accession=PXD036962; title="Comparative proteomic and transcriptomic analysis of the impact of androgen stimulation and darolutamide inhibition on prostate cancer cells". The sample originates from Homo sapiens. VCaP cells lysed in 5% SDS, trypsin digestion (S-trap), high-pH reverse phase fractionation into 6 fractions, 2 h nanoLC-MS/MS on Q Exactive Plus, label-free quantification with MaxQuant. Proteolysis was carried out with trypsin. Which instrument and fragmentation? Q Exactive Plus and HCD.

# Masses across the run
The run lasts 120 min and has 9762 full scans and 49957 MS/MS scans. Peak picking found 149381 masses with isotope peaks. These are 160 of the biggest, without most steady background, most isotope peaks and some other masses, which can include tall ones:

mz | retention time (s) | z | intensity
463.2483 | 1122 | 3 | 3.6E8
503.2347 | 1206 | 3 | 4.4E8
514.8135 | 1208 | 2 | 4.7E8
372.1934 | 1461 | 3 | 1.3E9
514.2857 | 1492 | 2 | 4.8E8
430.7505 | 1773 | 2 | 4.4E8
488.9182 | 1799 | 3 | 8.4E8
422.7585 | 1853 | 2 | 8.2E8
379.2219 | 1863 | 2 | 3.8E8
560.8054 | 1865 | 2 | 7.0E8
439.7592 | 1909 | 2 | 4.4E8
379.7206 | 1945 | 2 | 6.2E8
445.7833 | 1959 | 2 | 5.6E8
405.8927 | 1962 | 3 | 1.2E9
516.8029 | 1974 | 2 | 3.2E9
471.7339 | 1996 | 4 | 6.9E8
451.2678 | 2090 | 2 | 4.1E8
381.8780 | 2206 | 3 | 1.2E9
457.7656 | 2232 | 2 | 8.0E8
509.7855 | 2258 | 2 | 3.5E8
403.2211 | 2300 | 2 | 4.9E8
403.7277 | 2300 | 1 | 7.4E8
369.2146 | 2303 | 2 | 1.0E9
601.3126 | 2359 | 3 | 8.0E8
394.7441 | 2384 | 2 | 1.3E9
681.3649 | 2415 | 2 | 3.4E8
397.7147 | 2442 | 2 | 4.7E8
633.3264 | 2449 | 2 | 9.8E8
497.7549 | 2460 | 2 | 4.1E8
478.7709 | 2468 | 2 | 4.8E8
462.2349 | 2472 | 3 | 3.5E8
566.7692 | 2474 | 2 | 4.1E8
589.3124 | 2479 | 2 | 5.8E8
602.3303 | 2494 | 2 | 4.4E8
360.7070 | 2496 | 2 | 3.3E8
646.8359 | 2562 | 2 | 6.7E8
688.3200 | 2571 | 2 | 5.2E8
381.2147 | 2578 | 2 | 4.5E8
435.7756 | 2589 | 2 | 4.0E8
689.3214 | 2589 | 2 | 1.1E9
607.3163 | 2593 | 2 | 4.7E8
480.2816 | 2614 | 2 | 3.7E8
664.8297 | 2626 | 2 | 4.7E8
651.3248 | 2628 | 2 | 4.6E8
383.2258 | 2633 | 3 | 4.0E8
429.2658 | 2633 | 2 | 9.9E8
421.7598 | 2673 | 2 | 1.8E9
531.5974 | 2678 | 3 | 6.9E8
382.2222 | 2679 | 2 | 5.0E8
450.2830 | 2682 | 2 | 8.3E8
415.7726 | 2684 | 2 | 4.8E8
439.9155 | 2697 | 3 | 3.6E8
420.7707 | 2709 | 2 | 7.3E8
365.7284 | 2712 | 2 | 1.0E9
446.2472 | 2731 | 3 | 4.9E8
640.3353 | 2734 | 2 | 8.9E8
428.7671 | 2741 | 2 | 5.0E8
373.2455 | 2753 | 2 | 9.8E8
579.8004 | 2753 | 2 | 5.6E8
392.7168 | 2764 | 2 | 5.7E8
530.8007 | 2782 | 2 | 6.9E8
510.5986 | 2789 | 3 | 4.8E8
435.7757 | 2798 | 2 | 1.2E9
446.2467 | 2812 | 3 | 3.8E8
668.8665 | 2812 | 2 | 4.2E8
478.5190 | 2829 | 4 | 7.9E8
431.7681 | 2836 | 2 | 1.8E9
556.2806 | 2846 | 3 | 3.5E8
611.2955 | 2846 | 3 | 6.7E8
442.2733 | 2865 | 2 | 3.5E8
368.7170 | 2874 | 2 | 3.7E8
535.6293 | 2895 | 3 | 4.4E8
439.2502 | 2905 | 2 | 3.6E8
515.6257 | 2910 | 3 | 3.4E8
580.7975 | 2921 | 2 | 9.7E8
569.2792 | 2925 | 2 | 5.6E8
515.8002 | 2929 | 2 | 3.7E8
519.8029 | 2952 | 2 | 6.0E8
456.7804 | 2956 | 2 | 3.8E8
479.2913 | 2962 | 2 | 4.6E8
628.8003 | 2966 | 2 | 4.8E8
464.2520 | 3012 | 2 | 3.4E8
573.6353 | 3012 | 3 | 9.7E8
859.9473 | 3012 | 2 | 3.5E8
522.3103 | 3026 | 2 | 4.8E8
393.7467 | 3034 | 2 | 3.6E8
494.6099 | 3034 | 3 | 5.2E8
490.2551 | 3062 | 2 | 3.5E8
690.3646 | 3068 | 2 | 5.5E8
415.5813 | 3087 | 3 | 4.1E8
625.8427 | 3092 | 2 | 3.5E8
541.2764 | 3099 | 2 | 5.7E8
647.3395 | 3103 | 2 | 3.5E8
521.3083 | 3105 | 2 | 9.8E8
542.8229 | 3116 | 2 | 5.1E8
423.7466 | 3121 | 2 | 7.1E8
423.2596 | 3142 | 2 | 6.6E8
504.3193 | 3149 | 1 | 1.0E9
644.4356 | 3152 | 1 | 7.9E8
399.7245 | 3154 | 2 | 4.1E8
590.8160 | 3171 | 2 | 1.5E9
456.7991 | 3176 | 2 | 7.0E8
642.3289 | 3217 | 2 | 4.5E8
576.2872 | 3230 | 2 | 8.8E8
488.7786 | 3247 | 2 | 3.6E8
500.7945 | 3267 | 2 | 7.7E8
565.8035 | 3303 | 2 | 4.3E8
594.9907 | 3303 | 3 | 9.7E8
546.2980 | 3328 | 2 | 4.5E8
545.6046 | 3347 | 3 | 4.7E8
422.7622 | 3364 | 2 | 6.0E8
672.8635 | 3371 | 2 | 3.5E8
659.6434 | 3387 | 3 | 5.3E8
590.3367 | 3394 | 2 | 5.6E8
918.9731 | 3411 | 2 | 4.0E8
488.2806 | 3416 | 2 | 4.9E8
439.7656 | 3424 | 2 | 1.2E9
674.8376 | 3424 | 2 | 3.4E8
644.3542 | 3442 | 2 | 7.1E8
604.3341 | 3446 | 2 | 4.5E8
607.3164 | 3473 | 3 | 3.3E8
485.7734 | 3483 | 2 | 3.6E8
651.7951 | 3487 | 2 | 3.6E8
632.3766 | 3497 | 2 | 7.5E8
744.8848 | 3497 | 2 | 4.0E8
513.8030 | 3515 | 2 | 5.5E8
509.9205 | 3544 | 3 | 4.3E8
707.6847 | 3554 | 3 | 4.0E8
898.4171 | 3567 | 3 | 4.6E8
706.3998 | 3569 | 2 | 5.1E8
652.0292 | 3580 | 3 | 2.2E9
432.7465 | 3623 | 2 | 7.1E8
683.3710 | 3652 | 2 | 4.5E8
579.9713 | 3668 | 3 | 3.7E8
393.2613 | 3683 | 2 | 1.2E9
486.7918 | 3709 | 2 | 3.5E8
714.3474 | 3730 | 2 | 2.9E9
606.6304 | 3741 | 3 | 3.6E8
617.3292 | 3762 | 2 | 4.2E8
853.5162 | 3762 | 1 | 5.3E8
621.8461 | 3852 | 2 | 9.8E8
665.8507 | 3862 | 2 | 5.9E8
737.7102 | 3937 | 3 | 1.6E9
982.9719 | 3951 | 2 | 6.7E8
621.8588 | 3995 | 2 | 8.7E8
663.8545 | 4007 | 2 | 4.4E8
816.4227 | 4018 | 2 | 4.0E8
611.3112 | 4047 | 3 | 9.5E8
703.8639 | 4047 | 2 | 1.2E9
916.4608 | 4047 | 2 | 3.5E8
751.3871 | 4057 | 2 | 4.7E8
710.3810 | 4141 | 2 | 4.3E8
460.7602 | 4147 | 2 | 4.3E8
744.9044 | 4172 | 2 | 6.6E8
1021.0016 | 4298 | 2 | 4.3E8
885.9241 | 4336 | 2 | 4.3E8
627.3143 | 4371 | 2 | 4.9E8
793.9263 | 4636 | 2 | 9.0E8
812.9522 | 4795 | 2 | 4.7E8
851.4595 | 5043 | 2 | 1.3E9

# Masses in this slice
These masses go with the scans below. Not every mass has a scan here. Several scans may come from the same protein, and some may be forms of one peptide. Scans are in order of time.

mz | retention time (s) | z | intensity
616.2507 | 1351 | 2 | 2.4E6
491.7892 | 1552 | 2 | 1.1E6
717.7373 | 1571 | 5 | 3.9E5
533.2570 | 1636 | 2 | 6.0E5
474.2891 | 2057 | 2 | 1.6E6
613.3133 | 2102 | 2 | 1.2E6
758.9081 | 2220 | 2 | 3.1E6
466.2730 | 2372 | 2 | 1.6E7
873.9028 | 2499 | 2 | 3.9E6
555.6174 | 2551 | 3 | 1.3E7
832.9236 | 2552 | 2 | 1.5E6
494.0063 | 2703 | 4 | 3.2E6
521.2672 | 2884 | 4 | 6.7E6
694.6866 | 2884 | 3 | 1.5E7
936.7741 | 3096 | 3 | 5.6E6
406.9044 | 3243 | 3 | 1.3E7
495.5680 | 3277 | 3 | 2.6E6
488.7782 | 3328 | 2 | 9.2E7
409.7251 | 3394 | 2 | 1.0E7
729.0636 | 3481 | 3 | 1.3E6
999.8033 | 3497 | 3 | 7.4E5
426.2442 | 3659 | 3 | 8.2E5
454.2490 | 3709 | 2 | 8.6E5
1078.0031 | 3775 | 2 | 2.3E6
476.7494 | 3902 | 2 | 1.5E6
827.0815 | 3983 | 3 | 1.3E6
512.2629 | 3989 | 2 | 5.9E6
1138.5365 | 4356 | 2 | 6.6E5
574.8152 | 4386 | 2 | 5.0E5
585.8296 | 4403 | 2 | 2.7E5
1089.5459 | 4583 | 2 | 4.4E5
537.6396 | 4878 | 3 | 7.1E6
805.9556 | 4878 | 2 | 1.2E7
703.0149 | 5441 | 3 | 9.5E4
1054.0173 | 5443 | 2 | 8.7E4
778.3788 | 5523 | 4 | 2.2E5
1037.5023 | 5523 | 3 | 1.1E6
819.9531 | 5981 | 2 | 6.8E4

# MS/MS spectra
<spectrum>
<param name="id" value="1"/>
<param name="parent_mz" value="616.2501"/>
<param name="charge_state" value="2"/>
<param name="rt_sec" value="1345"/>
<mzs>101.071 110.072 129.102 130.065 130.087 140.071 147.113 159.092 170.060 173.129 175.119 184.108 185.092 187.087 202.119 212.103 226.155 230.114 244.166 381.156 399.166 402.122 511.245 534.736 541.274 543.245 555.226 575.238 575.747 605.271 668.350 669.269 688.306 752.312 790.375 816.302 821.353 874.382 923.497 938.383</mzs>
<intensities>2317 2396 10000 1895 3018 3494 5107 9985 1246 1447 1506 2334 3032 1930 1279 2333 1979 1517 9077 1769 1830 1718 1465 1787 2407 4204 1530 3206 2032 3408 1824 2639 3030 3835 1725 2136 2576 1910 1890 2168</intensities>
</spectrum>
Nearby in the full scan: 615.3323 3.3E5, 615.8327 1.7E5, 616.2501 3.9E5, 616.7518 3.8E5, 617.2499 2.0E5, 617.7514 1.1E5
Interpretation: QTWM(+15.99)NNMM(+31.99)K - low, 45%; or QTWM(+15.99)NNM(+31.99)MK - low, 40%
Ions assigned, assuming the first: y(1)-H2O+ (129.102), W immonium (159.092), y(1)+ (147.113), y(6)-CH4SO+ (752.312), y(1)-NH3+ (130.087), y(5)+ (669.269), b(2)-H2O+ (212.103), a(1)+ (101.071), y(7)-CH4SO+ (938.383), y(6)+ (816.302), b(3)-NH3+ (399.166), y(4)+ (555.226), b(2)+ (230.114), a(2)+ (202.119)

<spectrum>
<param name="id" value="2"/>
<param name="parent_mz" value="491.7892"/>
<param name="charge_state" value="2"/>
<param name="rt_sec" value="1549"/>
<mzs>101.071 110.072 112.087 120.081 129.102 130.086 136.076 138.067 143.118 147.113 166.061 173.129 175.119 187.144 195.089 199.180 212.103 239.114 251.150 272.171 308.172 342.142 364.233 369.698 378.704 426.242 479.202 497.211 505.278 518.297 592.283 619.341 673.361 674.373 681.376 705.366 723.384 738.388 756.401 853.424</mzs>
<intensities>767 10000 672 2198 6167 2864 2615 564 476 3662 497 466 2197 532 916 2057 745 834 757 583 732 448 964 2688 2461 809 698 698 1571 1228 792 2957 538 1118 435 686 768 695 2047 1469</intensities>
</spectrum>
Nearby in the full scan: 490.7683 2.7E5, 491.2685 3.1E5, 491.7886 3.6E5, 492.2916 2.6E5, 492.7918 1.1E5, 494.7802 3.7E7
Interpretation: LLHTGNSLK - low, 50%; or LLHTGNSIK - low, 50%
Ions assigned, assuming the first: H immonium (110.072), y(1)-H2O+ (129.102), y(1)+ (147.113), y(6)+ (619.341), y(1)-NH3+ (130.086), y(7)-H2O++ (369.698), y(7)++ (378.704), a(2)+ (199.180), y(7)+ (756.401), y(5)+ (518.297), b(3)+ (364.233), int HT (239.114), y(8)-H2O++ (426.242), b(7)+ (723.384), int LH (251.150), y(7)-H2O+ (738.388), b(7)-H2O+ (705.366)

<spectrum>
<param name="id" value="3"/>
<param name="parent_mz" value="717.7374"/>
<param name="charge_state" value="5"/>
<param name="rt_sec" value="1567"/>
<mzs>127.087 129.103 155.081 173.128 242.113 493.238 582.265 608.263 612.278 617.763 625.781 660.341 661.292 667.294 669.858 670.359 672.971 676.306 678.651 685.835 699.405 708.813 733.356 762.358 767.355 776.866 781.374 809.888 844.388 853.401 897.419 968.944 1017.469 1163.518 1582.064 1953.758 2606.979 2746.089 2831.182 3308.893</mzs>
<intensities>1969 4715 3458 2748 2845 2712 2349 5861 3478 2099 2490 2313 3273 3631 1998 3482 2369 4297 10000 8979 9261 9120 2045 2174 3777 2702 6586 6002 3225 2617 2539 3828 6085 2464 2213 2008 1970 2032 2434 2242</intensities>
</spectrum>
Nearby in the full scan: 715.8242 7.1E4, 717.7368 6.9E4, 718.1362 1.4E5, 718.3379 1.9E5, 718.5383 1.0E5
Interpretation: LSGSGTHSHGNQSTTVPGSSSGPLQNHQHVDSSSGR - fairly high, 90%
Ions assigned: y(20)+++ (678.651), y(14)++ (781.374), y(20)++ (1017.469), y(15)++ (809.888), y(6)+ (608.263), b(14)++ (676.306), y(19)++ (968.944), b(16)-H2O++ (767.355), b(14)-H2O++ (667.294), y(11)++ (612.278), int PG (155.081), y(8)+ (844.388), int PGS (242.113), a(2)+ (173.128), y(5)+ (493.238), b(18)++ (853.401), b(13)++ (625.781), b(12)+ (1163.518), b(12)++ (582.265), int PG-CO (127.087)

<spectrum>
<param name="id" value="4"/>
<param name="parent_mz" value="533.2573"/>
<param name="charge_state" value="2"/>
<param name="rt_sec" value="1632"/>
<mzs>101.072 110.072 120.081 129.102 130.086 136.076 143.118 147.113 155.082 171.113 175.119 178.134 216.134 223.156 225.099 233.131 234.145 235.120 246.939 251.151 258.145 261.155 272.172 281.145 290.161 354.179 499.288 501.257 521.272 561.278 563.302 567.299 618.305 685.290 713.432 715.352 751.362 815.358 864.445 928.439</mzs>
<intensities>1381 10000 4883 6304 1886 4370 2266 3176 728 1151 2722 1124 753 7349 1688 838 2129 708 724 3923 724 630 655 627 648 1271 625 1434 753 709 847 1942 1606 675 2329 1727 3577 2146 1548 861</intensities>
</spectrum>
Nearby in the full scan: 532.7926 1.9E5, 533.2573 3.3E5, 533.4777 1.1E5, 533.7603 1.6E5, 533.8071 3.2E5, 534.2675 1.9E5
Interpretation: HITEM(+15.99)GFSK - high, 99%
Ions assigned: H immonium (110.072), a(2)+ (223.156), y(1)-H2O+ (129.102), F immonium (120.081), b(2)+ (251.151), y(7)-CH4SO+ (751.362), y(1)+ (147.113), y(7)+ (815.358), y(2)+ (234.145), y(1)-NH3+ (130.086), y(8)-CH4SO+ (864.445), parent-CH4SO++ (501.257), y(8)+ (928.439), y(2)-H2O+ (216.134), y(5)-CH4SO+ (521.272), b(6)+ (685.290)

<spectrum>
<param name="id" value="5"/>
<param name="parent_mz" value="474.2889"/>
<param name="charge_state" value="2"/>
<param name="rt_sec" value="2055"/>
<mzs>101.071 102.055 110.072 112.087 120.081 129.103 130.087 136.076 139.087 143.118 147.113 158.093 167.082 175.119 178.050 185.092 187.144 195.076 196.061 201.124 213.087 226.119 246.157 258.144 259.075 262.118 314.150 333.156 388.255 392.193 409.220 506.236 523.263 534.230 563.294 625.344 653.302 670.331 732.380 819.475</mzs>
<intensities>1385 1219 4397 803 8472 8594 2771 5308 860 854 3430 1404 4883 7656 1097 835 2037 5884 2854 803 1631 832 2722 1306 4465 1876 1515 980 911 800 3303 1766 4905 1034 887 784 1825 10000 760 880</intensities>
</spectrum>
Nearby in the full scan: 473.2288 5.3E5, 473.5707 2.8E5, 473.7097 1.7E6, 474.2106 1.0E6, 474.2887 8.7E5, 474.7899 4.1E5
Interpretation: KNFAVLQK - fairly high, 90%
Ions assigned: y(1)-H2O+ (129.103), F immonium (120.081), y(1)+ (147.113), y(1)-NH3+ (130.087), Q immonium (101.071), y(2)-NH3+ (258.144), y(3)+ (388.255), y(7)+ (819.475), b(2)-NH3+ (226.119)

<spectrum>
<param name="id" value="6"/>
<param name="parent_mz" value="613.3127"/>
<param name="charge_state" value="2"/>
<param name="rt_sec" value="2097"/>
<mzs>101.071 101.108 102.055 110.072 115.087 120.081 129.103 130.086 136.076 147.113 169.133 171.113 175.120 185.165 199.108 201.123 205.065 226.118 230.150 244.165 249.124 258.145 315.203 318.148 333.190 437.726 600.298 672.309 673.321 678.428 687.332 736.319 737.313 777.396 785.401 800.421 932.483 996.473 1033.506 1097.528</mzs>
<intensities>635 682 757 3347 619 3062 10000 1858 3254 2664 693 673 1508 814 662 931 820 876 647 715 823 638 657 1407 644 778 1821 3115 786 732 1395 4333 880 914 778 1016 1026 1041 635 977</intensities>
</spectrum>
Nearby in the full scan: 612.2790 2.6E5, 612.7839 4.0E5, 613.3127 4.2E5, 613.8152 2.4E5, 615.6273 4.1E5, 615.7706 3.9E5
Interpretation: KTFLPEM(+15.99)SEK - fairly high, 90%
Ions assigned: y(1)-H2O+ (129.103), y(6)+ (736.319), F immonium (120.081), y(1)+ (147.113), y(1)-NH3+ (130.086), y(8)+ (996.473), y(9)+ (1097.528), y(7)-CH4SO+ (785.401), E immonium (102.055), a(1)+ (101.108), b(2)+ (230.150), y(2)-H2O+ (258.145)

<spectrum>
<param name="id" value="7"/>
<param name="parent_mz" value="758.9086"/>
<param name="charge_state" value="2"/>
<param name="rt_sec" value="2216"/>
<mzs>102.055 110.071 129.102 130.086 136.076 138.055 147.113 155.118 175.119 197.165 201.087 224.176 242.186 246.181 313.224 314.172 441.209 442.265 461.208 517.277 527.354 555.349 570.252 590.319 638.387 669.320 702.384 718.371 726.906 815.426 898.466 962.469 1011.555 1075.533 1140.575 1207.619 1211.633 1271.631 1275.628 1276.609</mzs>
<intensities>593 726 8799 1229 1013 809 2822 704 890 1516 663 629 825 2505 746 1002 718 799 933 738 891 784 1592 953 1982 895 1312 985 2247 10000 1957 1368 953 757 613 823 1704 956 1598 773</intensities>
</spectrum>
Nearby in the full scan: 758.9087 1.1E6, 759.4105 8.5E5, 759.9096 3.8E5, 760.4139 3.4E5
Interpretation: KIAELM(+15.99)PGASGAEVK - high, 99%
Ions assigned: y(9)+ (815.426), y(1)-H2O+ (129.102), y(1)+ (147.113), y(2)+ (246.181), parent-CH4SO++ (726.906), b(6)-CH4SO+ (638.387), y(10)-CH4SO+ (898.466), y(13)-CH4SO+ (1211.633), y(13)+ (1275.628), y(10)+ (962.469), b(6)+ (702.384), y(1)-NH3+ (130.086), int IAE (314.172), y(8)+ (718.371), b(13)+ (1271.631), y(6)+ (590.319), int AELM(+15.99) (461.208), a(5)+ (527.354), b(2)+ (242.186), b(4)+ (442.265), b(5)+ (555.349), b(3)+ (313.224), int PGASGA (441.209), int AE (201.087), b(2)-H2O+ (224.176), E immonium (102.055)

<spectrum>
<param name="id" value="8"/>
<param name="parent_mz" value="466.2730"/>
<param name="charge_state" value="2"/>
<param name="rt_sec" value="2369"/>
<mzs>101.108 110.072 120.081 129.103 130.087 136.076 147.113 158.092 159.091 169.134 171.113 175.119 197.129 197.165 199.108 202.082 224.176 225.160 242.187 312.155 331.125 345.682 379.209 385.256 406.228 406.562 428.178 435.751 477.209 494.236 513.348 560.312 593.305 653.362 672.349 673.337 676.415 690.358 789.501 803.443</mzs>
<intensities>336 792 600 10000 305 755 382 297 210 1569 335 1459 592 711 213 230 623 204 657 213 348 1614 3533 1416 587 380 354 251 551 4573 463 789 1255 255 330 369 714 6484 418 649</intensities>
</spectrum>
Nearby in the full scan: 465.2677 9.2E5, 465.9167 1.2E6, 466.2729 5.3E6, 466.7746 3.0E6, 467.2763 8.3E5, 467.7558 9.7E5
Interpretation: KLPVN(+0.98)GFR - high, 99%
Ions assigned: y(6)+ (690.358), y(4)+ (494.236), y(3)+ (379.209), y(6)++ (345.682), int PV-CO (169.134), y(1)+ (175.119), y(5)+ (593.305), b(2)+ (242.187), y(7)+ (803.443), b(2)-H2O+ (224.176), F immonium (120.081), int PV (197.129), y(4)-NH3+ (477.209), y(6)-NH3+ (673.337), a(1)+ (101.108), y(1)-NH3+ (158.092), int PVN(+0.98) (312.155), b(2)-NH3+ (225.160)

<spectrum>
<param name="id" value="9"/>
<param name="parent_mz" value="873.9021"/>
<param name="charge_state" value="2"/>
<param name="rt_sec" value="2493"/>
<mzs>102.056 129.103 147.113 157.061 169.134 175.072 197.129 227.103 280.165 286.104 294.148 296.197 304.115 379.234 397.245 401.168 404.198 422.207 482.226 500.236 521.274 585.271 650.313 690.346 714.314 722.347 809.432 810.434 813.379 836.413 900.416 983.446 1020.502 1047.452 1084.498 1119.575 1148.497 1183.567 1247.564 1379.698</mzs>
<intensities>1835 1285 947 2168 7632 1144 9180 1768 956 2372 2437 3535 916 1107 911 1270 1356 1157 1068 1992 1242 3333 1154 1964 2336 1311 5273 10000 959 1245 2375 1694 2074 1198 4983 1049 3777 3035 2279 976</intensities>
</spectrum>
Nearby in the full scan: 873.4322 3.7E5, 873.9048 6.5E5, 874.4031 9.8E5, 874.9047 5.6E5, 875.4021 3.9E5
Interpretation: SSEPVVTM(+15.99)SVEYQM(+15.99)K - high, 99%
Ions assigned: y(9)-CH4SO+ (1084.498), y(9)+ (1148.497), int PVV (296.197), y(4)+ (585.271), y(10)-CH4SO+ (1183.567), y(2)+ (294.148), y(7)+ (900.416), b(3)-H2O+ (286.104), y(5)+ (714.314), y(10)+ (1247.564), b(2)-H2O+ (157.061), b(5)+ (500.236), y(12)-CH4SO++ (690.346), E immonium (102.056), y(8)-CH4SO+ (983.446), y(3)-H2O+ (404.198), y(12)++ (722.347), y(1)-H2O+ (129.103), b(4)+ (401.168), y(7)-CH4SO+ (836.413), y(4)-CH4SO+ (521.274), y(8)+ (1047.452), y(3)+ (422.207), y(5)-CH4SO+ (650.313), b(2)+ (175.072), b(5)-H2O+ (482.226), y(12)-CH4SO+ (1379.698), y(6)+ (813.379), y(1)+ (147.113), b(3)+ (304.115), int PVVT (397.245)

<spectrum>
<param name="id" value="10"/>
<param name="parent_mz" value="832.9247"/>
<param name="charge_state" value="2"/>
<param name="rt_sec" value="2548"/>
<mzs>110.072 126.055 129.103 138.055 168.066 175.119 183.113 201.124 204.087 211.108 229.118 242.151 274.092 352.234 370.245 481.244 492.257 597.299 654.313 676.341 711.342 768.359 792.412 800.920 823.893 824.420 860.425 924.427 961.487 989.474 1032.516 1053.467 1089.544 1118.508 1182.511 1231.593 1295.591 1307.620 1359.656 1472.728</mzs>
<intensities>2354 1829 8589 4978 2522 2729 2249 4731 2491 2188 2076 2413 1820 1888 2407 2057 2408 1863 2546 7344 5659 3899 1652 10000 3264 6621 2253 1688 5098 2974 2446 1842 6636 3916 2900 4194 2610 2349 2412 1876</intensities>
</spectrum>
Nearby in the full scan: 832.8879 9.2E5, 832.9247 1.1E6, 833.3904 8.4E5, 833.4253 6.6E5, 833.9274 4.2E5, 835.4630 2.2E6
Interpretation: KLQLEETM(+15.99)PSPYGR - high, 99%
Ions assigned: parent-CH4SO++ (800.920), y(6)+ (676.341), y(11)-CH4SO+ (1231.593), y(10)-CH4SO+ (1118.508), y(9)-CH4SO+ (989.474), y(10)+ (1182.511), y(1)+ (175.119), y(11)+ (1295.591), y(12)-CH4SO+ (1359.656), y(4)+ (492.257), b(3)+ (370.245), y(8)-CH4SO+ (860.425), b(3)-H2O+ (352.234), y(9)+ (1053.467), y(8)+ (924.427)

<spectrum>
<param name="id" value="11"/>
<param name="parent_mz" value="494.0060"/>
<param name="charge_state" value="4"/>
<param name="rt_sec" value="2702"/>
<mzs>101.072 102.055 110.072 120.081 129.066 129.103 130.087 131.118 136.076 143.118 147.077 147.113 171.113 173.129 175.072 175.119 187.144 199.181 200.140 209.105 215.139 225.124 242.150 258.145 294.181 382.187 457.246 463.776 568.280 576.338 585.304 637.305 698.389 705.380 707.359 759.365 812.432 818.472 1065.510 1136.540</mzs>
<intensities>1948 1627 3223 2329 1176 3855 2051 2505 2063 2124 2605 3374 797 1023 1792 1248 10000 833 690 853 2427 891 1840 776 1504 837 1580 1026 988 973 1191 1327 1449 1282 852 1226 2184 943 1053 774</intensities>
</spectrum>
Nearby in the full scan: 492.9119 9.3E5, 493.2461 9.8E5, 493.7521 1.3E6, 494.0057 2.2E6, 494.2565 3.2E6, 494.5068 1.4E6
Interpretation: TLLQPFHATGAESDKTEK - fairly high, 90%
Ions assigned: a(2)+ (187.144), y(1)-H2O+ (129.103), y(1)+ (147.113), H immonium (110.072), b(2)+ (215.139), F immonium (120.081), y(1)-NH3+ (130.087), Q immonium (101.072), int LQ (242.150), E immonium (102.055), y(12)++ (637.305), y(14)++ (759.365), int GA (129.066), y(10)+ (1065.510), int HA (209.105), y(6)+ (707.359), int PFH (382.187), y(2)-H2O+ (258.145), y(11)+ (1136.540)

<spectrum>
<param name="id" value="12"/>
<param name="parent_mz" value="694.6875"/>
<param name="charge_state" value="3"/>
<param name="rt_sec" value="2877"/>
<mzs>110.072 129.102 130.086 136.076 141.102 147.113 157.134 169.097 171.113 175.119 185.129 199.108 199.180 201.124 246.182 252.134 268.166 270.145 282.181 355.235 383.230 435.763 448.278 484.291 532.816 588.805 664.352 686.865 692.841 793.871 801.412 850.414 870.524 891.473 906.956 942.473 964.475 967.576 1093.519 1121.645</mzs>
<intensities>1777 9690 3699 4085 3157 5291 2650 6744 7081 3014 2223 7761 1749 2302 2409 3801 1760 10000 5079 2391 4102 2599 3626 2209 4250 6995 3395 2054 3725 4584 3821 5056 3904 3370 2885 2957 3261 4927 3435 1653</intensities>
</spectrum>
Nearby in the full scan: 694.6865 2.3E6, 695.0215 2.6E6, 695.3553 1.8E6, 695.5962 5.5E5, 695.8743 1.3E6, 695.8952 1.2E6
Interpretation: TPALISDYKEYHTDTTVK - high, 99%
Ions assigned: b(3)+ (270.145), y(1)-H2O+ (129.102), b(2)+ (199.108), a(2)+ (171.113), int PA (169.097), y(1)+ (147.113), int PAL (282.181), y(14)++ (850.414), y(13)++ (793.871), b(4)+ (383.230), Y immonium (136.076), y(7)+ (801.412), b(3)-H2O+ (252.134), y(11)++ (692.841), y(1)-NH3+ (130.086), y(4)+ (448.278), y(9)+ (1093.519), y(6)+ (664.352), y(8)+ (964.475), int PA-CO (141.102), y(16)++ (942.473), y(15)++ (906.956), int AL-CO (157.134), y(2)+ (246.182), a(4)+ (355.235), int IS (201.124), int AL (185.129), H immonium (110.072)

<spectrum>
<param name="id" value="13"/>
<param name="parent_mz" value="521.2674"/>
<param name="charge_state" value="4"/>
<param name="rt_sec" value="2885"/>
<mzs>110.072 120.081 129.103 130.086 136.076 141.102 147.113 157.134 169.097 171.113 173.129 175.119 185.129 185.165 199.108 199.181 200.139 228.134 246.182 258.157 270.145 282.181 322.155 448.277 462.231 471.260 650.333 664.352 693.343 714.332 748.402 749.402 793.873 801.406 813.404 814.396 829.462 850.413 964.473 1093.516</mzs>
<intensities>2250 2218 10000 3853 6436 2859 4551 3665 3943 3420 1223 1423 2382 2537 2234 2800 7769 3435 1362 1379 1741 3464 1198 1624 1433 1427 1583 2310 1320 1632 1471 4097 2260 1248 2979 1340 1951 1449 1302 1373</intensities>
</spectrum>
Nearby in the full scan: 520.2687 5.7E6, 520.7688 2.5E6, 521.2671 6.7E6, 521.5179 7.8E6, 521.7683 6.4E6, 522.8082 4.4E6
The same neutral mass as scan 12, at another charge and at about the same time. Recurring here: that scan's y(2)+, y(4)+, y(6)+, y(7)+, y(8)+, y(9)+, y(13)++ and y(14)++.
Interpretation: TPALISDYKEYHTDTTVK - high, 99%
Ions assigned: y(1)-H2O+ (129.103), Y immonium (136.076), y(1)+ (147.113), y(1)-NH3+ (130.086), int PAL (282.181), a(2)+ (171.113), y(6)+ (664.352), y(13)++ (793.873), H immonium (110.072), b(2)+ (199.108), b(3)+ (270.145), y(4)+ (448.277), y(14)++ (850.413), y(11)+++ (462.231), y(9)+ (1093.516), y(2)+ (246.182), y(8)+ (964.473), y(7)+ (801.406)

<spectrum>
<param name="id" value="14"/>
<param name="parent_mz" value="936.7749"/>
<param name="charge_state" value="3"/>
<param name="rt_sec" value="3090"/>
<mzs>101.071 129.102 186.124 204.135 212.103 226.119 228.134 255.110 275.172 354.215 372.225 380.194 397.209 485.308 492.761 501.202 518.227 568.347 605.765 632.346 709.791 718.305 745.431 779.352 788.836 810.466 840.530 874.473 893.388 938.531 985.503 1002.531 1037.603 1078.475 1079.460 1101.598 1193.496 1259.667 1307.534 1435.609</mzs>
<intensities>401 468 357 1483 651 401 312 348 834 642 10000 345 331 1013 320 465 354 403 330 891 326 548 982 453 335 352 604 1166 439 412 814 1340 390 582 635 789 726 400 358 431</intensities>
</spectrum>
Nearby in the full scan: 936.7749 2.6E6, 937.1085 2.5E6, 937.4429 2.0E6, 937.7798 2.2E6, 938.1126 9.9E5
Interpretation: GGPPGQFHDNAN(+0.98)GGQNGTVQEIM(+15.99)IPAGK - fairly high, 85%; or GGPPGQFHDN(+0.98)ANGGQNGTVQEIM(+15.99)IPAGK - very low, 10%
Ions assigned, assuming the first: y(4)+ (372.225), y(2)+ (204.135), y(9)+ (1002.531), y(8)+ (874.473), y(5)+ (485.308), y(7)+ (745.431), y(6)+ (632.346), y(3)+ (275.172), y(9)-NH3+ (985.503), y(10)+ (1101.598), b(12)+ (1193.496), b(3)+ (212.103), y(4)-H2O+ (354.215), b(11)+ (1078.475), b(15)++ (718.305), y(1)-H2O+ (129.102), b(9)+ (893.388), b(15)+ (1435.609), y(9)-CH4SO+ (938.531), y(6)-CH4SO+ (568.347), Q immonium (101.071), int PAG (226.119), y(12)+ (1259.667), y(10)-CH4SO+ (1037.603), b(14)+ (1307.534), y(2)-H2O+ (186.124), int QEIM(+15.99) (518.227), int PPGQ (380.194), b(15)-NH3++ (709.791), y(9)-H2O++ (492.761), int VQ (228.134)

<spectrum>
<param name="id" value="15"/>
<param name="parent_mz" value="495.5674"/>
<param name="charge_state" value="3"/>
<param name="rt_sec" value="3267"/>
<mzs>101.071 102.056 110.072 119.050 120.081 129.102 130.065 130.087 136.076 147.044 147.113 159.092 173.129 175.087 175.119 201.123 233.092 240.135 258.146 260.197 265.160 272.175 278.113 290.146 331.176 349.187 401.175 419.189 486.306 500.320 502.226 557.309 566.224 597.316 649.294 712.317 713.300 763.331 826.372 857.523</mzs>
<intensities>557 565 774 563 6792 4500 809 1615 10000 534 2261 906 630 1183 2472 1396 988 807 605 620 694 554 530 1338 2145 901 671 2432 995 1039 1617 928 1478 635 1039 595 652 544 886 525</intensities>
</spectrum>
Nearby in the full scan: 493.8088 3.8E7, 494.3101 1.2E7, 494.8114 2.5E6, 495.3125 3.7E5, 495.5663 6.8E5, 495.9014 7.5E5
Interpretation: KEWLTNFM(+15.99)EDR - high, 99%
Ions assigned: F immonium (120.081), y(1)+ (175.119), y(3)+ (419.189), y(4)-CH4SO+ (502.226), y(4)+ (566.224), y(2)+ (290.146), y(5)-CH4SO+ (649.294), b(4)+ (557.309), W immonium (159.092), b(2)-H2O+ (240.135), y(3)-H2O+ (401.175), b(2)+ (258.146), E immonium (102.056)

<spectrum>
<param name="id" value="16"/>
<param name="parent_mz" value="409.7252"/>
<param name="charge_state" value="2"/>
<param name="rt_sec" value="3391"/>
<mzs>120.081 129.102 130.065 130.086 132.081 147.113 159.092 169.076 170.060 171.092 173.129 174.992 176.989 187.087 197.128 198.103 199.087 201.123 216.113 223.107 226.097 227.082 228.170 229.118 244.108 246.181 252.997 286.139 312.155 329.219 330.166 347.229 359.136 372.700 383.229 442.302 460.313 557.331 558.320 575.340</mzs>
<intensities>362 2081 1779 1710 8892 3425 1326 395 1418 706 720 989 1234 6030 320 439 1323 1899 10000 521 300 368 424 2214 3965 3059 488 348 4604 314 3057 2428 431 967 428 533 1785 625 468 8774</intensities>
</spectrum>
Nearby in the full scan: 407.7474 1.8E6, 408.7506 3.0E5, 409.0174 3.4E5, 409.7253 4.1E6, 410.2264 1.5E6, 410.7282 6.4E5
Interpretation: GWDLTVK - high, 99%
Ions assigned: a(2)+ (216.113), y(5)+ (575.340), int DLT-H2O (312.155), b(2)+ (244.108), y(1)+ (147.113), y(2)+ (246.181), int DLT (330.166), y(3)+ (347.229), int DL (229.118), y(1)-H2O+ (129.102), int TV (201.123), y(4)+ (460.313), y(1)-NH3+ (130.086), W immonium (159.092), y(6)-NH3++ (372.700), int TV-CO (173.129), y(5)-H2O+ (557.331), y(4)-H2O+ (442.302), b(3)+ (359.136), y(2)-H2O+ (228.170), y(3)-H2O+ (329.219), b(2)-H2O+ (226.097)

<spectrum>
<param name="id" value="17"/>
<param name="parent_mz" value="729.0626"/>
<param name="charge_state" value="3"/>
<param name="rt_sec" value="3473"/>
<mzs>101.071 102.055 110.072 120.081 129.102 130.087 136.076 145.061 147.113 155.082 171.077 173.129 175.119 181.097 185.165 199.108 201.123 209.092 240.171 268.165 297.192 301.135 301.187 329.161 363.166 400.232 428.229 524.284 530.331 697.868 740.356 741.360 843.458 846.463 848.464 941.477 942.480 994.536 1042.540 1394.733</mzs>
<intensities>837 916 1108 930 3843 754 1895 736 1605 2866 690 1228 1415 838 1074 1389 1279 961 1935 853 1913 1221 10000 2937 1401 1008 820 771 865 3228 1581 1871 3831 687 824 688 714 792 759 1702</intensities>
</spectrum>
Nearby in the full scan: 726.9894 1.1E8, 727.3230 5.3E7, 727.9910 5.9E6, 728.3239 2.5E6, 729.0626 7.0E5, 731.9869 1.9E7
Interpretation: EPPGLPAKPPASAQPTDELLR as its M+1 isotope - fairly high, 90%
Ions assigned: y(7)+ (843.458), y(13)++ (697.868), int PAK (297.192), y(13)+ (1394.733), y(1)+ (175.119), b(4)-H2O+ (363.166), a(2)+ (199.108), b(2)-H2O+ (209.092), a(1)+ (102.055), y(4)+ (530.331), int PGL (268.165), Q immonium (101.071)

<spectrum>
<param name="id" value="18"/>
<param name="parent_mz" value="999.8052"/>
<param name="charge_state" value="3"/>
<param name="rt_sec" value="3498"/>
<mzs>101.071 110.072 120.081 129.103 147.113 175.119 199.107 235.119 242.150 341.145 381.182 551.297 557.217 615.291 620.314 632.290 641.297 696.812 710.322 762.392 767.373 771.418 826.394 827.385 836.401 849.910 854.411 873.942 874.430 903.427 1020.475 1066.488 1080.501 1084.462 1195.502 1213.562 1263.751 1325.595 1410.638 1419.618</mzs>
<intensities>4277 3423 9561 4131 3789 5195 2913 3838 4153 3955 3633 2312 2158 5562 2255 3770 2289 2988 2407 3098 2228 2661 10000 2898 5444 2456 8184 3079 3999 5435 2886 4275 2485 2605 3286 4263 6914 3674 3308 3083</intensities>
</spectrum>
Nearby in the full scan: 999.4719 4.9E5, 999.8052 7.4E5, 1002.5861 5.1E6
Interpretation: HPVTGQFSPENSEFILQEEPNPHM(+15.99)SK as its M+2 isotope - high, 99%
Ions assigned: y(7)+ (826.394), F immonium (120.081), b(8)+ (854.411), y(5)+ (615.291), b(8)-H2O+ (836.401), Q immonium (101.071), int LQ (242.150), y(1)-H2O+ (129.103), int PEN (341.145), b(2)+ (235.119), y(1)+ (147.113), b(12)-H2O++ (632.290), y(11)+ (1325.595), y(3)+ (381.182), H immonium (110.072), b(13)+ (1410.638), y(10)-NH3+ (1195.502), y(7)-CH4SO+ (762.392), b(13)-H2O++ (696.812), b(15)-NH3++ (827.385), y(9)-CH4SO+ (1020.475), y(9)+ (1084.462), b(10)+ (1080.501), y(5)-CH4SO+ (551.297), b(12)++ (641.297), b(6)+ (620.314), b(7)+ (767.373), int PENSE (557.217)

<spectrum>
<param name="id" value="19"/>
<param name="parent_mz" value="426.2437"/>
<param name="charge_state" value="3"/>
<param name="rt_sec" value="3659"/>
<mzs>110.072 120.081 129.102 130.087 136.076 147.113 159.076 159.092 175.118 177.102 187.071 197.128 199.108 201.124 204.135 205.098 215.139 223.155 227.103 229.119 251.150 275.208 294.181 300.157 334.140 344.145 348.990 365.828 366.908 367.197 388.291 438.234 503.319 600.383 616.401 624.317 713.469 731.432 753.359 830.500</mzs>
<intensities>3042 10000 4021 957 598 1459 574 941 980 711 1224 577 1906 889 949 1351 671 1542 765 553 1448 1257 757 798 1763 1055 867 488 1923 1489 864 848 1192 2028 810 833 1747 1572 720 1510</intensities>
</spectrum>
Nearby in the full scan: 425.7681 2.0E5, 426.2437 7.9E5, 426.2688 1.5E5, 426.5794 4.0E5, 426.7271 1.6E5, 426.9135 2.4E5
Interpretation: FGEIVDIDIKK - high, 99%
Ions assigned: F immonium (120.081), y(1)-H2O+ (129.102), b(3)+ (334.140), y(6)+ (731.432), y(7)+ (830.500), y(1)+ (147.113), b(2)+ (205.098), y(2)+ (275.208), int GE (187.071), y(4)+ (503.319), int DID (344.145), y(1)-NH3+ (130.087), int DI-CO (201.124), y(3)+ (388.291), y(5)+ (616.401), int GEI (300.157), a(2)+ (177.102), int GE-CO (159.076), int DI (229.119)

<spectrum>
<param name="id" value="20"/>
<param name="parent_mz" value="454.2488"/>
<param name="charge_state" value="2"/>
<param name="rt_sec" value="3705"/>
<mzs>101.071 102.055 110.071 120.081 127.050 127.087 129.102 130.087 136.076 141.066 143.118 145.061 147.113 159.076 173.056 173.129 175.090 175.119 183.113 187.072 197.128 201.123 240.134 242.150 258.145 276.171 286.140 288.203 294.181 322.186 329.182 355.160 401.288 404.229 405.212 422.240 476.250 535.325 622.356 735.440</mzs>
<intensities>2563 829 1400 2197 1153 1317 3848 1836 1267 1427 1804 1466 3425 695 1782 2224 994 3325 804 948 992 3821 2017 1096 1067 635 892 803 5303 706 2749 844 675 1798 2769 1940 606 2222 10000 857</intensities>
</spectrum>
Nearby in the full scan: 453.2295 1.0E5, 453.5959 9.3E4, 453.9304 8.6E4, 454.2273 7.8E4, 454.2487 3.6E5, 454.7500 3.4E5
Interpretation: DGLSLQFK - high, 99%
Ions assigned: y(5)+ (622.356), y(2)+ (294.181), y(1)-H2O+ (129.102), int LS (201.123), y(1)+ (147.113), y(3)-NH3+ (405.212), int SLQ (329.182), Q immonium (101.071), int LS-CO (173.129), y(4)+ (535.325), F immonium (120.081), y(3)+ (422.240), y(1)-NH3+ (130.087), y(3)-H2O+ (404.229), b(2)+ (173.056), a(2)+ (145.061), int LQ (242.150), a(3)+ (258.145), b(3)+ (286.140), y(6)+ (735.440), b(4)-H2O+ (355.160), int LS-H2O (183.113), y(2)-H2O+ (276.171), int SLQF (476.250)

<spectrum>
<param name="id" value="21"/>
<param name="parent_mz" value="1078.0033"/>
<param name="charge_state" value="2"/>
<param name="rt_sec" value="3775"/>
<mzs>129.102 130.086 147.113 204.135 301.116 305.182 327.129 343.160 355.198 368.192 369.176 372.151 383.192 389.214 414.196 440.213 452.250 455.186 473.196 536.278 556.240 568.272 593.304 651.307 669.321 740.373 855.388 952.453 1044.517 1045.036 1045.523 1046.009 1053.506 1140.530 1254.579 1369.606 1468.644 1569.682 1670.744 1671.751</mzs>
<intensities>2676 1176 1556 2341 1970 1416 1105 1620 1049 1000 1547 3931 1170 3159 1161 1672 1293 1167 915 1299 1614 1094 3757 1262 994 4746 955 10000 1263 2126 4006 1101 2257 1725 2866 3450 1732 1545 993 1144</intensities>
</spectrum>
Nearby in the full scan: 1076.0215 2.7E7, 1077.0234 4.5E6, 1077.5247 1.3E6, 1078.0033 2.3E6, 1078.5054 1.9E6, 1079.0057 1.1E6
Interpretation: IGGDAATTVN(+0.98)NSTPDFGFGGQK - fairly high, 95%
Ions assigned: y(9)+ (952.453), y(7)+ (740.373), y(6)+ (593.304), y(13)+ (1369.606), y(4)+ (389.214), y(12)+ (1254.579), y(1)-H2O+ (129.102), y(10)+ (1053.506), int GGDA (301.116), y(14)+ (1468.644), y(11)+ (1140.530), b(4)+ (343.160), y(1)+ (147.113), y(5)+ (536.278), y(1)-NH3+ (130.086), b(5)+ (414.196), y(16)+ iso1 (1671.751), b(7)-H2O+ (568.272), b(8)-H2O+ (669.321), y(16)+ (1670.744), y(8)+ (855.388)

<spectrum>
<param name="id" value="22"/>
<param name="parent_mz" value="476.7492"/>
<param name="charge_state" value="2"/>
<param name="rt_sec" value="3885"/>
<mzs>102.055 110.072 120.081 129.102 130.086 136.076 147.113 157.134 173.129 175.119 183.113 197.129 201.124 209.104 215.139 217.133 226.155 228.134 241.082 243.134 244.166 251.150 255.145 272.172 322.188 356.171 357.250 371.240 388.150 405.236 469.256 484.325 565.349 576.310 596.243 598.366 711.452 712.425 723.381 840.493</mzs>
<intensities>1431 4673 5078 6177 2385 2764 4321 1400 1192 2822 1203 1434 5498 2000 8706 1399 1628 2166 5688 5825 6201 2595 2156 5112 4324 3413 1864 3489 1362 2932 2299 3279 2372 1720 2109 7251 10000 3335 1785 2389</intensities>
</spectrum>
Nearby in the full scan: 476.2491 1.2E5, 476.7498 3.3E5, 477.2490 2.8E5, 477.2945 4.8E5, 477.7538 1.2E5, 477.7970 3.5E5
Interpretation: (+27.99)-DPFAHLPK - fairly high, 90%
Ions assigned: y(2)+ (244.166), y(1)-H2O+ (129.102), b(2)+ (241.082), F immonium (120.081), H immonium (110.072), int AHL (322.188), y(1)+ (147.113), int FAH (356.171), y(7)++ (405.236), y(1)-NH3+ (130.086), y(5)+ (565.349), int FAHL (469.256), b(5)+ (596.243), y(3)+ (357.250), y(2)-H2O+ (226.155), b(3)+ (388.150)

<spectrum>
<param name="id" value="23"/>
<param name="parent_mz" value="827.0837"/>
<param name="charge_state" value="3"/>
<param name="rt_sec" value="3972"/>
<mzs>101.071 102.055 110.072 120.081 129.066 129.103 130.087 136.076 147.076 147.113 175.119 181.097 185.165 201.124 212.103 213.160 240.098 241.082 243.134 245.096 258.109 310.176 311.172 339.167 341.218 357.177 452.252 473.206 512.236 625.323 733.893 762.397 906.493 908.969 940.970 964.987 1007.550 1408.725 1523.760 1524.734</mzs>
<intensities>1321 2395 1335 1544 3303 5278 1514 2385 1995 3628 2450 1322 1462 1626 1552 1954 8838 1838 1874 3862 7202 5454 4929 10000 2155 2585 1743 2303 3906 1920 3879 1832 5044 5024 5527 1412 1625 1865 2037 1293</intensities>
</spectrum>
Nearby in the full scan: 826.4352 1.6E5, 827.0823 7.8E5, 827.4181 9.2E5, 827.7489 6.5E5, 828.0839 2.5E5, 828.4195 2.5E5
Interpretation: EQVLEPM(+15.99)LN(+0.98)GTDKTPALISDYK - high, 98%
Ions assigned: b(3)-H2O+ (339.167), b(2)-H2O+ (240.098), b(2)+ (258.109), y(17)++ (940.970), y(2)+ (310.176), y(1)-H2O+ (129.103), y(8)+ (906.493), y(17)-CH4SO++ (908.969), y(4)+ (512.236), int PM(+15.99) (245.096), y(1)+ (147.113), b(3)+ (357.177), a(1)+ (102.055), Y immonium (136.076), int PM(+15.99)LN(+0.98) (473.206), int QVL (341.218), y(14)+ (1523.760), y(2)-NH3++ (147.076), int VL (213.160), y(5)+ (625.323), int LE (243.134), y(13)+ (1408.725), b(2)-NH3+ (241.082), b(4)-H2O+ (452.252), int IS (201.124), y(9)+ (1007.550), y(1)-NH3+ (130.087), int VL-CO (185.165), Q immonium (101.071)

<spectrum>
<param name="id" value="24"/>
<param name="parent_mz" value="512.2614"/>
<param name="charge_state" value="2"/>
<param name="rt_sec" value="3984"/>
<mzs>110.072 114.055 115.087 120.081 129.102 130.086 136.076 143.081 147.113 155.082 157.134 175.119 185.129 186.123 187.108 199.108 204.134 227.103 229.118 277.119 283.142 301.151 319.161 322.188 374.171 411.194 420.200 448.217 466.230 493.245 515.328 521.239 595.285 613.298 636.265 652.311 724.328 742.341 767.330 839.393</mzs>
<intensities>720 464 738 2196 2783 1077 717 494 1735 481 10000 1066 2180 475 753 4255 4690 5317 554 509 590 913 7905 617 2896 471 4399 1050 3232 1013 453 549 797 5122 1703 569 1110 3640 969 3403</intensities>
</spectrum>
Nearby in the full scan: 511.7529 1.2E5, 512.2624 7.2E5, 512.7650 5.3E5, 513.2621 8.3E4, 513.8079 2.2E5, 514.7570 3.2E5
Interpretation: ALPEFFN(+0.98)GK - high, 99%
Ions assigned: a(2)+ (157.134), y(3)+ (319.161), int PE (227.103), y(5)+ (613.298), y(2)+ (204.134), y(7)++ (420.200), int PE-CO (199.108), y(6)+ (742.341), y(7)+ (839.393), y(4)+ (466.230), int PEF (374.171), y(1)-H2O+ (129.102), F immonium (120.081), b(2)+ (185.129), y(1)+ (147.113), int PEFFN(+0.98) (636.265), y(6)-H2O+ (724.328), y(1)-NH3+ (130.086), y(4)-H2O+ (448.217), y(3)-H2O+ (301.151), y(2)-NH3+ (187.108), int PEFF (521.239), int EF (277.119), y(2)-H2O+ (186.123), y(7)-H2O++ (411.194)

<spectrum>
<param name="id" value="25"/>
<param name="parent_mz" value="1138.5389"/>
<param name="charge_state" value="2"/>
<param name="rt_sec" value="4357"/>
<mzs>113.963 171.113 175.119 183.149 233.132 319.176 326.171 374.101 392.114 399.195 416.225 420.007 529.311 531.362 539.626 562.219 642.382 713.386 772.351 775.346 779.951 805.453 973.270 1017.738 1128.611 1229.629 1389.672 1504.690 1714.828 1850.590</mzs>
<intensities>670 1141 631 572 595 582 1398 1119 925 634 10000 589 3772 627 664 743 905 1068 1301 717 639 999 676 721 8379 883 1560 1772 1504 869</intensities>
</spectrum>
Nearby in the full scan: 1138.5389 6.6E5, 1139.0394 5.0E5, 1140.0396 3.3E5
Interpretation: GLEM(+15.99)DPIDC(+57.02)TPPEYILPGSR - high, 99%
Ions assigned: y(4)+ (416.225), y(10)+ (1128.611), y(5)+ (529.311), y(13)+ (1504.690), y(12)+ (1389.672), y(15)+ (1714.828), int DPI (326.171), b(7)+ (772.351), b(2)+ (171.113), int EM(+15.99)D-H2O (374.101), int PPEYIL (713.386), y(7)+ (805.453), int EM(+15.99)D (392.114), y(6)+ (642.382), y(11)+ (1229.629), b(5)+ (562.219), y(4)-NH3+ (399.195), y(1)+ (175.119), y(3)+ (319.176)

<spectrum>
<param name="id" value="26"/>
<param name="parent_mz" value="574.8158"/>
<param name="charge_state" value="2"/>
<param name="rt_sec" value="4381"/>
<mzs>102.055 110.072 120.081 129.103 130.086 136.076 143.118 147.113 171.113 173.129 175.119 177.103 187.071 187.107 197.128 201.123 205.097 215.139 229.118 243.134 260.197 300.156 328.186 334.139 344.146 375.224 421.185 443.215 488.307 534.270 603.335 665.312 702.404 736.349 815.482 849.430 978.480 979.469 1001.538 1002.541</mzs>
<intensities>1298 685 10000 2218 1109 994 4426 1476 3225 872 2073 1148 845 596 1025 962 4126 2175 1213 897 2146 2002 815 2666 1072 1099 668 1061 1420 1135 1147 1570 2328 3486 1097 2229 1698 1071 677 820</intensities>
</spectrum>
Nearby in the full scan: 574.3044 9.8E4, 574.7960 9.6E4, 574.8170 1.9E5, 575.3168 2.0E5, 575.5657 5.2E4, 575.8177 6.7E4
Compared with scan 19, the neutral mass is about 128.09 Da lighter. Recurring here: that scan's b(2)+, b(3)+ and y(1)+. Shifted by that mass: that scan's y(3)+ to 260.197 (y(2)+ here), y(4)+ to 375.224 (y(3)+ here), y(5)+ to 488.307 (y(4)+ here), y(6)+ to 603.335 (y(5)+ here), y(7)+ to 702.404 (y(6)+ here).
Interpretation: FGEIVDIDIK - high, 99%
Ions assigned: F immonium (120.081), b(2)+ (205.097), b(3)+ (334.139), y(6)+ (702.404), y(1)-H2O+ (129.103), int EI-CO (215.139), y(2)+ (260.197), int GEI (300.156), y(1)+ (147.113), y(4)+ (488.307), E immonium (102.055), int DI (229.118), a(2)+ (177.103), y(5)+ (603.335), y(1)-NH3+ (130.086), y(3)+ (375.224), y(7)+ (815.482), int DID (344.146), int VDID (443.215), int DI-CO (201.123), int EI (243.134), int GE (187.071), int IVD (328.186)

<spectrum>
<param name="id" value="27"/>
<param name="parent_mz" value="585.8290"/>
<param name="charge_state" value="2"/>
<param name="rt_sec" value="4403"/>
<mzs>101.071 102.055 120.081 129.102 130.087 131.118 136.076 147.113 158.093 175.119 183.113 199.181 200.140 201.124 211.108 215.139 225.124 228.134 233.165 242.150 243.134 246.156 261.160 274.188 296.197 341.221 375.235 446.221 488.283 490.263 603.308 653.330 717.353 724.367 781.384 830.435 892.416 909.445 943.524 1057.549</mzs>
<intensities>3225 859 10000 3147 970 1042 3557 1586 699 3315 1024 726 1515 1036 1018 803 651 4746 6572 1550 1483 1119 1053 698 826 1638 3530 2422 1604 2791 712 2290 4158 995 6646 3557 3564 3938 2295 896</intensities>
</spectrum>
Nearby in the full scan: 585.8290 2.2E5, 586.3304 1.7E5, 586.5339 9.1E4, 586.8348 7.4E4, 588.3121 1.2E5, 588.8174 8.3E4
Interpretation: INLLNDLEAR - high, 99%
Ions assigned: b(2)+ (228.134), y(6)+ (717.353), y(7)+ (830.435), y(1)+ (175.119), y(8)+ (943.524), b(3)+ (341.221), y(4)+ (488.283), a(2)+ (200.140), y(2)+ (246.156), b(2)-NH3+ (211.108), E immonium (102.055), y(5)+ (603.308), y(1)-NH3+ (158.093)

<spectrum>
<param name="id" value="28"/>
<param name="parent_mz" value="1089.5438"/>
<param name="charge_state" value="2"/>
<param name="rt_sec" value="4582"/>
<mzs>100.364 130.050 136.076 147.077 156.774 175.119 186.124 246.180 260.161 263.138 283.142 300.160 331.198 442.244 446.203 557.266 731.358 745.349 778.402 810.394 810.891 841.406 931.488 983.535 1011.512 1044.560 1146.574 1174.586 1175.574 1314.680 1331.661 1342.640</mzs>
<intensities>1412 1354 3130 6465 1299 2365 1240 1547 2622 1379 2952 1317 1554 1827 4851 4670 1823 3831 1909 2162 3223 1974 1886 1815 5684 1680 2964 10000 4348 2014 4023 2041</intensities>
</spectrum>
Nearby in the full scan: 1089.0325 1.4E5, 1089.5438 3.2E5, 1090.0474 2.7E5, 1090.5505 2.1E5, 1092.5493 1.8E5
Interpretation: GRLDN(+0.98)GQVGLYPANYVEAIQ - fairly high, 90%
Ions assigned: b(11)+ (1174.586), y(1)+ (147.077), b(10)+ (1011.512), int YPAN (446.203), b(5)+ (557.266), b(15)++ iso1 (810.891), Y immonium (136.076), int PAN (283.142), y(2)+ (260.161), b(15)++ (810.394), b(4)+ (442.244), a(10)+ (983.535), y(3)+ (331.198), int YV (263.138), y(1)-NH3+ (130.050)

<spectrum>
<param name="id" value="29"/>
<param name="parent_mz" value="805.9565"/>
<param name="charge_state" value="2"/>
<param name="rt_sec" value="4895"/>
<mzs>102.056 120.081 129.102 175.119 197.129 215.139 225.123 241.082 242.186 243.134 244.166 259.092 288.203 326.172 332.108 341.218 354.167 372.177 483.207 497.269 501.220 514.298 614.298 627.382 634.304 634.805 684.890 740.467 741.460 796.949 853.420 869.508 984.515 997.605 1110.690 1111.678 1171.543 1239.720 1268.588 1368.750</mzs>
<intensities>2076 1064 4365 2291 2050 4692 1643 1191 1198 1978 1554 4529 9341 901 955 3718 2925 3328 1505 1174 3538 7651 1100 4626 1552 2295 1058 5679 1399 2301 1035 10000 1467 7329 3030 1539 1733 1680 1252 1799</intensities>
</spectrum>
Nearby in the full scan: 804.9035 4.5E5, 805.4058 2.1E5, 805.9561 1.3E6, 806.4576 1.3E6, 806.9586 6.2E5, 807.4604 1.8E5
Interpretation: EIEELKELLPEIR - high, 99%
Ions assigned: y(7)+ (869.508), y(2)+ (288.203), y(4)+ (514.298), y(8)+ (997.605), y(6)+ (740.467), a(2)+ (215.139), y(5)+ (627.382), int EE (259.092), b(4)+ (501.220), b(3)+ (372.177), y(9)+ (1110.690), b(3)-H2O+ (354.167), parent-H2O++ (796.949), y(1)+ (175.119), a(1)+ (102.056), b(2)+ (243.134), y(10)+ (1239.720), b(2)-H2O+ (225.123), b(4)-H2O+ (483.207), b(8)+ (984.515), int LK (242.186), int EE-H2O (241.082), y(4)-NH3+ (497.269), b(5)+ (614.298), y(11)++ (684.890)

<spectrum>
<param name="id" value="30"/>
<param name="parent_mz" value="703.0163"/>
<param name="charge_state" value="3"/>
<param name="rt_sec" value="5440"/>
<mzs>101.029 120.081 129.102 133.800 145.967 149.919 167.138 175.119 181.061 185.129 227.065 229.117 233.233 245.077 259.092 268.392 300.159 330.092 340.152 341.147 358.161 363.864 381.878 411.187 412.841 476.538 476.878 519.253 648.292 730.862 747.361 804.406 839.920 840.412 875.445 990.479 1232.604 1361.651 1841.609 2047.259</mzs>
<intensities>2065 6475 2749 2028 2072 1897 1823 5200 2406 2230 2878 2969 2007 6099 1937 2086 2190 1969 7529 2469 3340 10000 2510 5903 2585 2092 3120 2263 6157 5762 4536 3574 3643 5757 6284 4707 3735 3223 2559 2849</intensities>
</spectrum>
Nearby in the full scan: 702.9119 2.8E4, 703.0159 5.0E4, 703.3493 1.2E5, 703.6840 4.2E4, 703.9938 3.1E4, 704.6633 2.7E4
Interpretation: EDLAAFVEELDKVESQER - high, 99%
Ions assigned: b(3)-H2O+ (340.152), F immonium (120.081), y(7)+ (875.445), y(5)+ (648.292), b(2)+ (245.077), b(4)-H2O+ (411.187), y(12)++ (730.862), y(1)+ (175.119), y(8)+ (990.479), y(6)+ (747.361), y(10)+ (1232.604), y(14)++ (839.920), y(13)++ (804.406), b(3)+ (358.161), y(11)+ (1361.651), int DL (229.117), b(2)-H2O+ (227.065), y(4)+ (519.253), int LA (185.129), int EE (259.092)

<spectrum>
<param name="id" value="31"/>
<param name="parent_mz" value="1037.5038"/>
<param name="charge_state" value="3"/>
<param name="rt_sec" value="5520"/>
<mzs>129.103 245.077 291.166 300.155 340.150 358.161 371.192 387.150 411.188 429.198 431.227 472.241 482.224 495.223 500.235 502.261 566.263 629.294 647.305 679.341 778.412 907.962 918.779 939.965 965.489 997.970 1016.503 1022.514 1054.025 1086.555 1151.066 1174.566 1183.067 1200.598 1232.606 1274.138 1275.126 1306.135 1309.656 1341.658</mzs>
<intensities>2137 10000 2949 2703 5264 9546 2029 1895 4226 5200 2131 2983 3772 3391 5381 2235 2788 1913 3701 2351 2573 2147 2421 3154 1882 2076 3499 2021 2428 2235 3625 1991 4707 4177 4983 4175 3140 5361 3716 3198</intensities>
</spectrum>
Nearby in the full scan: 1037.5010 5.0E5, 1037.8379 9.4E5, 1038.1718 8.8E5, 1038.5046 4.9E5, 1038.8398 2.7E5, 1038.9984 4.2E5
Against scan 30, this peptide measures about 1003.46 Da heavier. Shared peaks include scan 30's b(2)+ and b(3)+. Shifted by that mass, divided by the ion's charge: that scan's y(12)++ to 1232.606 (y(22)++ here), y(13)++ to 1306.135 (y(23)++ here), y(14)++ to 1341.658 (y(24)++ here).
Interpretation: EDLAAFVEELDKVESQEREDVLAGM(+15.99)SGK - fairly high, 90%
Ions assigned: b(2)+ (245.077), b(3)+ (358.161), b(5)+ (500.235), y(23)++ (1306.135), b(3)-H2O+ (340.150), b(4)+ (429.198), y(22)++ (1232.606), y(21)++ (1183.067), b(4)-H2O+ (411.188), y(22)-CH4SO++ (1200.598), y(23)-CH4SO++ (1274.138), b(5)-H2O+ (482.224), y(24)-CH4SO++ (1309.656), b(6)+ (647.305), y(21)-CH4SO++ (1151.066), y(5)+ (495.223), y(24)++ (1341.658), y(17)++ (939.965), a(5)+ (472.241), y(3)+ (291.166), y(6)+ (566.263), int DLA (300.155), y(8)+ (778.412), y(19)++ (1054.025), y(7)+ (679.341), y(6)-CH4SO+ (502.261), y(17)-CH4SO++ (907.962), y(1)-H2O+ (129.103), y(5)-CH4SO+ (431.227), int DLAA (371.192), b(6)-H2O+ (629.294)

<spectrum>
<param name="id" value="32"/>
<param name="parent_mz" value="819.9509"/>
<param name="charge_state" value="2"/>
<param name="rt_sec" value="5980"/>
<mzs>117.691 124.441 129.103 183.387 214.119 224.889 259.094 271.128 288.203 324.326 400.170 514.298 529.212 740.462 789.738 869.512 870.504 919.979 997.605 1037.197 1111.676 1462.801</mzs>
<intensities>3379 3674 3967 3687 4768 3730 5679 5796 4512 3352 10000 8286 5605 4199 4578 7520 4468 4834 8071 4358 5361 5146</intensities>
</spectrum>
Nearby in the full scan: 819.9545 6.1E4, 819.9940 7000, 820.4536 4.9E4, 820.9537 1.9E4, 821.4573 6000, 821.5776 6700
Against scan 29, the neutral mass is about 27.99 Da heavier. Recurring here: that scan's y(2)+, y(4)+, y(6)+, y(7)+ and y(8)+. Moved by the same mass: that scan's b(2)+ to 271.128, b(3)+ to 400.170, b(4)+ to 529.212.
Interpretation: (+27.99)-EIEELKELLPEIR - fairly high, 90%
Ions assigned: b(3)+ (400.170), y(4)+ (514.298), y(8)+ (997.605), y(7)+ (869.512), b(2)+ (271.128), int EE (259.094), b(4)+ (529.212), y(2)+ (288.203), y(6)+ (740.462)

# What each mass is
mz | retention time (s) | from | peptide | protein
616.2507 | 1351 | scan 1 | QTWM(+15.99)NNMM(+31.99)K (site uncertain) | TOP2B
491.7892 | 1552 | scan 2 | LLHTGNSLK (I or L uncertain) | RALGAPA1 (or a close relative)
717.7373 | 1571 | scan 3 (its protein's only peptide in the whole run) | LSGSGTHSHGNQSTTVPGSSSGPLQNHQHVDSSSGR | AMMECR1L (rests on one peptide)
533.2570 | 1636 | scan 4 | HITEM(+15.99)GFSK | TDRD3
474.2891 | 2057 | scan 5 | KNFAVLQK | CLUH
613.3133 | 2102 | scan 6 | KTFLPEM(+15.99)SEK | NDUFA10
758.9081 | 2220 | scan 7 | KIAELM(+15.99)PGASGAEVK | PSMC5
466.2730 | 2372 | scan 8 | KLPVN(+0.98)GFR | TOP2B
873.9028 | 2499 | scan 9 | SSEPVVTM(+15.99)SVEYQM(+15.99)K | SON
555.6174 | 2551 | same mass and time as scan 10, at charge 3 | KLQLEETM(+15.99)PSPYGR | TOP2B
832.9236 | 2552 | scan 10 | KLQLEETM(+15.99)PSPYGR | TOP2B
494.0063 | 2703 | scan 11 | TLLQPFHATGAESDKTEK | RALGAPA1
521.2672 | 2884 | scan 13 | TPALISDYKEYHTDTTVK | TOP2B
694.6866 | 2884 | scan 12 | TPALISDYKEYHTDTTVK | TOP2B
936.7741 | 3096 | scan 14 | GGPPGQFHDNAN(+0.98)GGQNGTVQEIM(+15.99)IPAGK (site uncertain) | KHSRP
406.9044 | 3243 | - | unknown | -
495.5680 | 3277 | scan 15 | KEWLTNFM(+15.99)EDR | TOP2B (or a close relative)
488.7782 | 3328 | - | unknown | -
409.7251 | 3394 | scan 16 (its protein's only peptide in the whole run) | GWDLTVK | ISG15 (rests on one peptide)
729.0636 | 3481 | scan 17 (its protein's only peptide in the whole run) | EPPGLPAKPPASAQPTDELLR as its M+1 isotope | C6orf132 (rests on one peptide)
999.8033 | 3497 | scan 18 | HPVTGQFSPENSEFILQEEPNPHM(+15.99)SK as its M+2 isotope | PLEKHA7
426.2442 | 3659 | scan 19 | FGEIVDIDIKK | SPEN
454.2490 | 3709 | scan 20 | DGLSLQFK | RALGAPA1
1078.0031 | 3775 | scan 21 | IGGDAATTVN(+0.98)NSTPDFGFGGQK | KHSRP
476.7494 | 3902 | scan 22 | (+27.99)-DPFAHLPK | EEF1G
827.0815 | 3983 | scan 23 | EQVLEPM(+15.99)LN(+0.98)GTDKTPALISDYK | TOP2B
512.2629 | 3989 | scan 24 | ALPEFFN(+0.98)GK | SMARCC1 (or a close relative)
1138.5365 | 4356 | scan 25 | GLEM(+15.99)DPIDC(+57.02)TPPEYILPGSR | CLUH
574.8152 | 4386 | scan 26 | FGEIVDIDIK | SPEN
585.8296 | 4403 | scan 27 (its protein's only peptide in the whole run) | INLLNDLEAR | RAB11FIP4 (rests on one peptide)
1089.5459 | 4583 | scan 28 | GRLDN(+0.98)GQVGLYPANYVEAIQ | PACSIN2
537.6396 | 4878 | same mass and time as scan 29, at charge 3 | EIEELKELLPEIR | NASP
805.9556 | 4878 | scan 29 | EIEELKELLPEIR | NASP
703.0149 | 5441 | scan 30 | EDLAAFVEELDKVESQER | TOP2B
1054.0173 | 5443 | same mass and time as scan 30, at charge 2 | EDLAAFVEELDKVESQER | TOP2B
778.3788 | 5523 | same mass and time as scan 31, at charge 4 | EDLAAFVEELDKVESQEREDVLAGM(+15.99)SGK | TOP2B
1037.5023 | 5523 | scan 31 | EDLAAFVEELDKVESQEREDVLAGM(+15.99)SGK | TOP2B
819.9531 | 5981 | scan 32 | (+27.99)-EIEELKELLPEIR | NASP

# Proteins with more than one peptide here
- Scans 1, 8, 10, 12, 13, 15, 23, 30 and 31: 8 peptides of DNA topoisomerase 2-beta (TOP2B, Q02880). These scans cover residues 213-221, 282-289, 683-693, 958-988, 1187-1214 and 1227-1240 of its 1626 residues. 1 of the peptides could also come from a close relative.
- Scans 2, 11 and 20: 3 peptides of Ral GTPase-activating protein subunit alpha-1 (RALGAPA1, Q6GYQ0). These scans cover residues 115-123, 1406-1423 and 1655-1662 of its 2036 residues. 1 of the peptides could also come from a close relative.
- Scans 5 and 25: 2 peptides of Clustered mitochondria protein homolog (CLUH, O75153). These scans cover residues 176-195 and 295-302 of its 1309 residues.
- Scans 14 and 21: 2 peptides of Far upstream element-binding protein 2 (KHSRP, Q92945). These scans cover residues 88-109 and 217-244 of its 711 residues.
- Scans 19 and 26: 2 peptides of Msx2-interacting protein (SPEN, Q96T58). These scans cover residues 461-471 of its 3664 residues.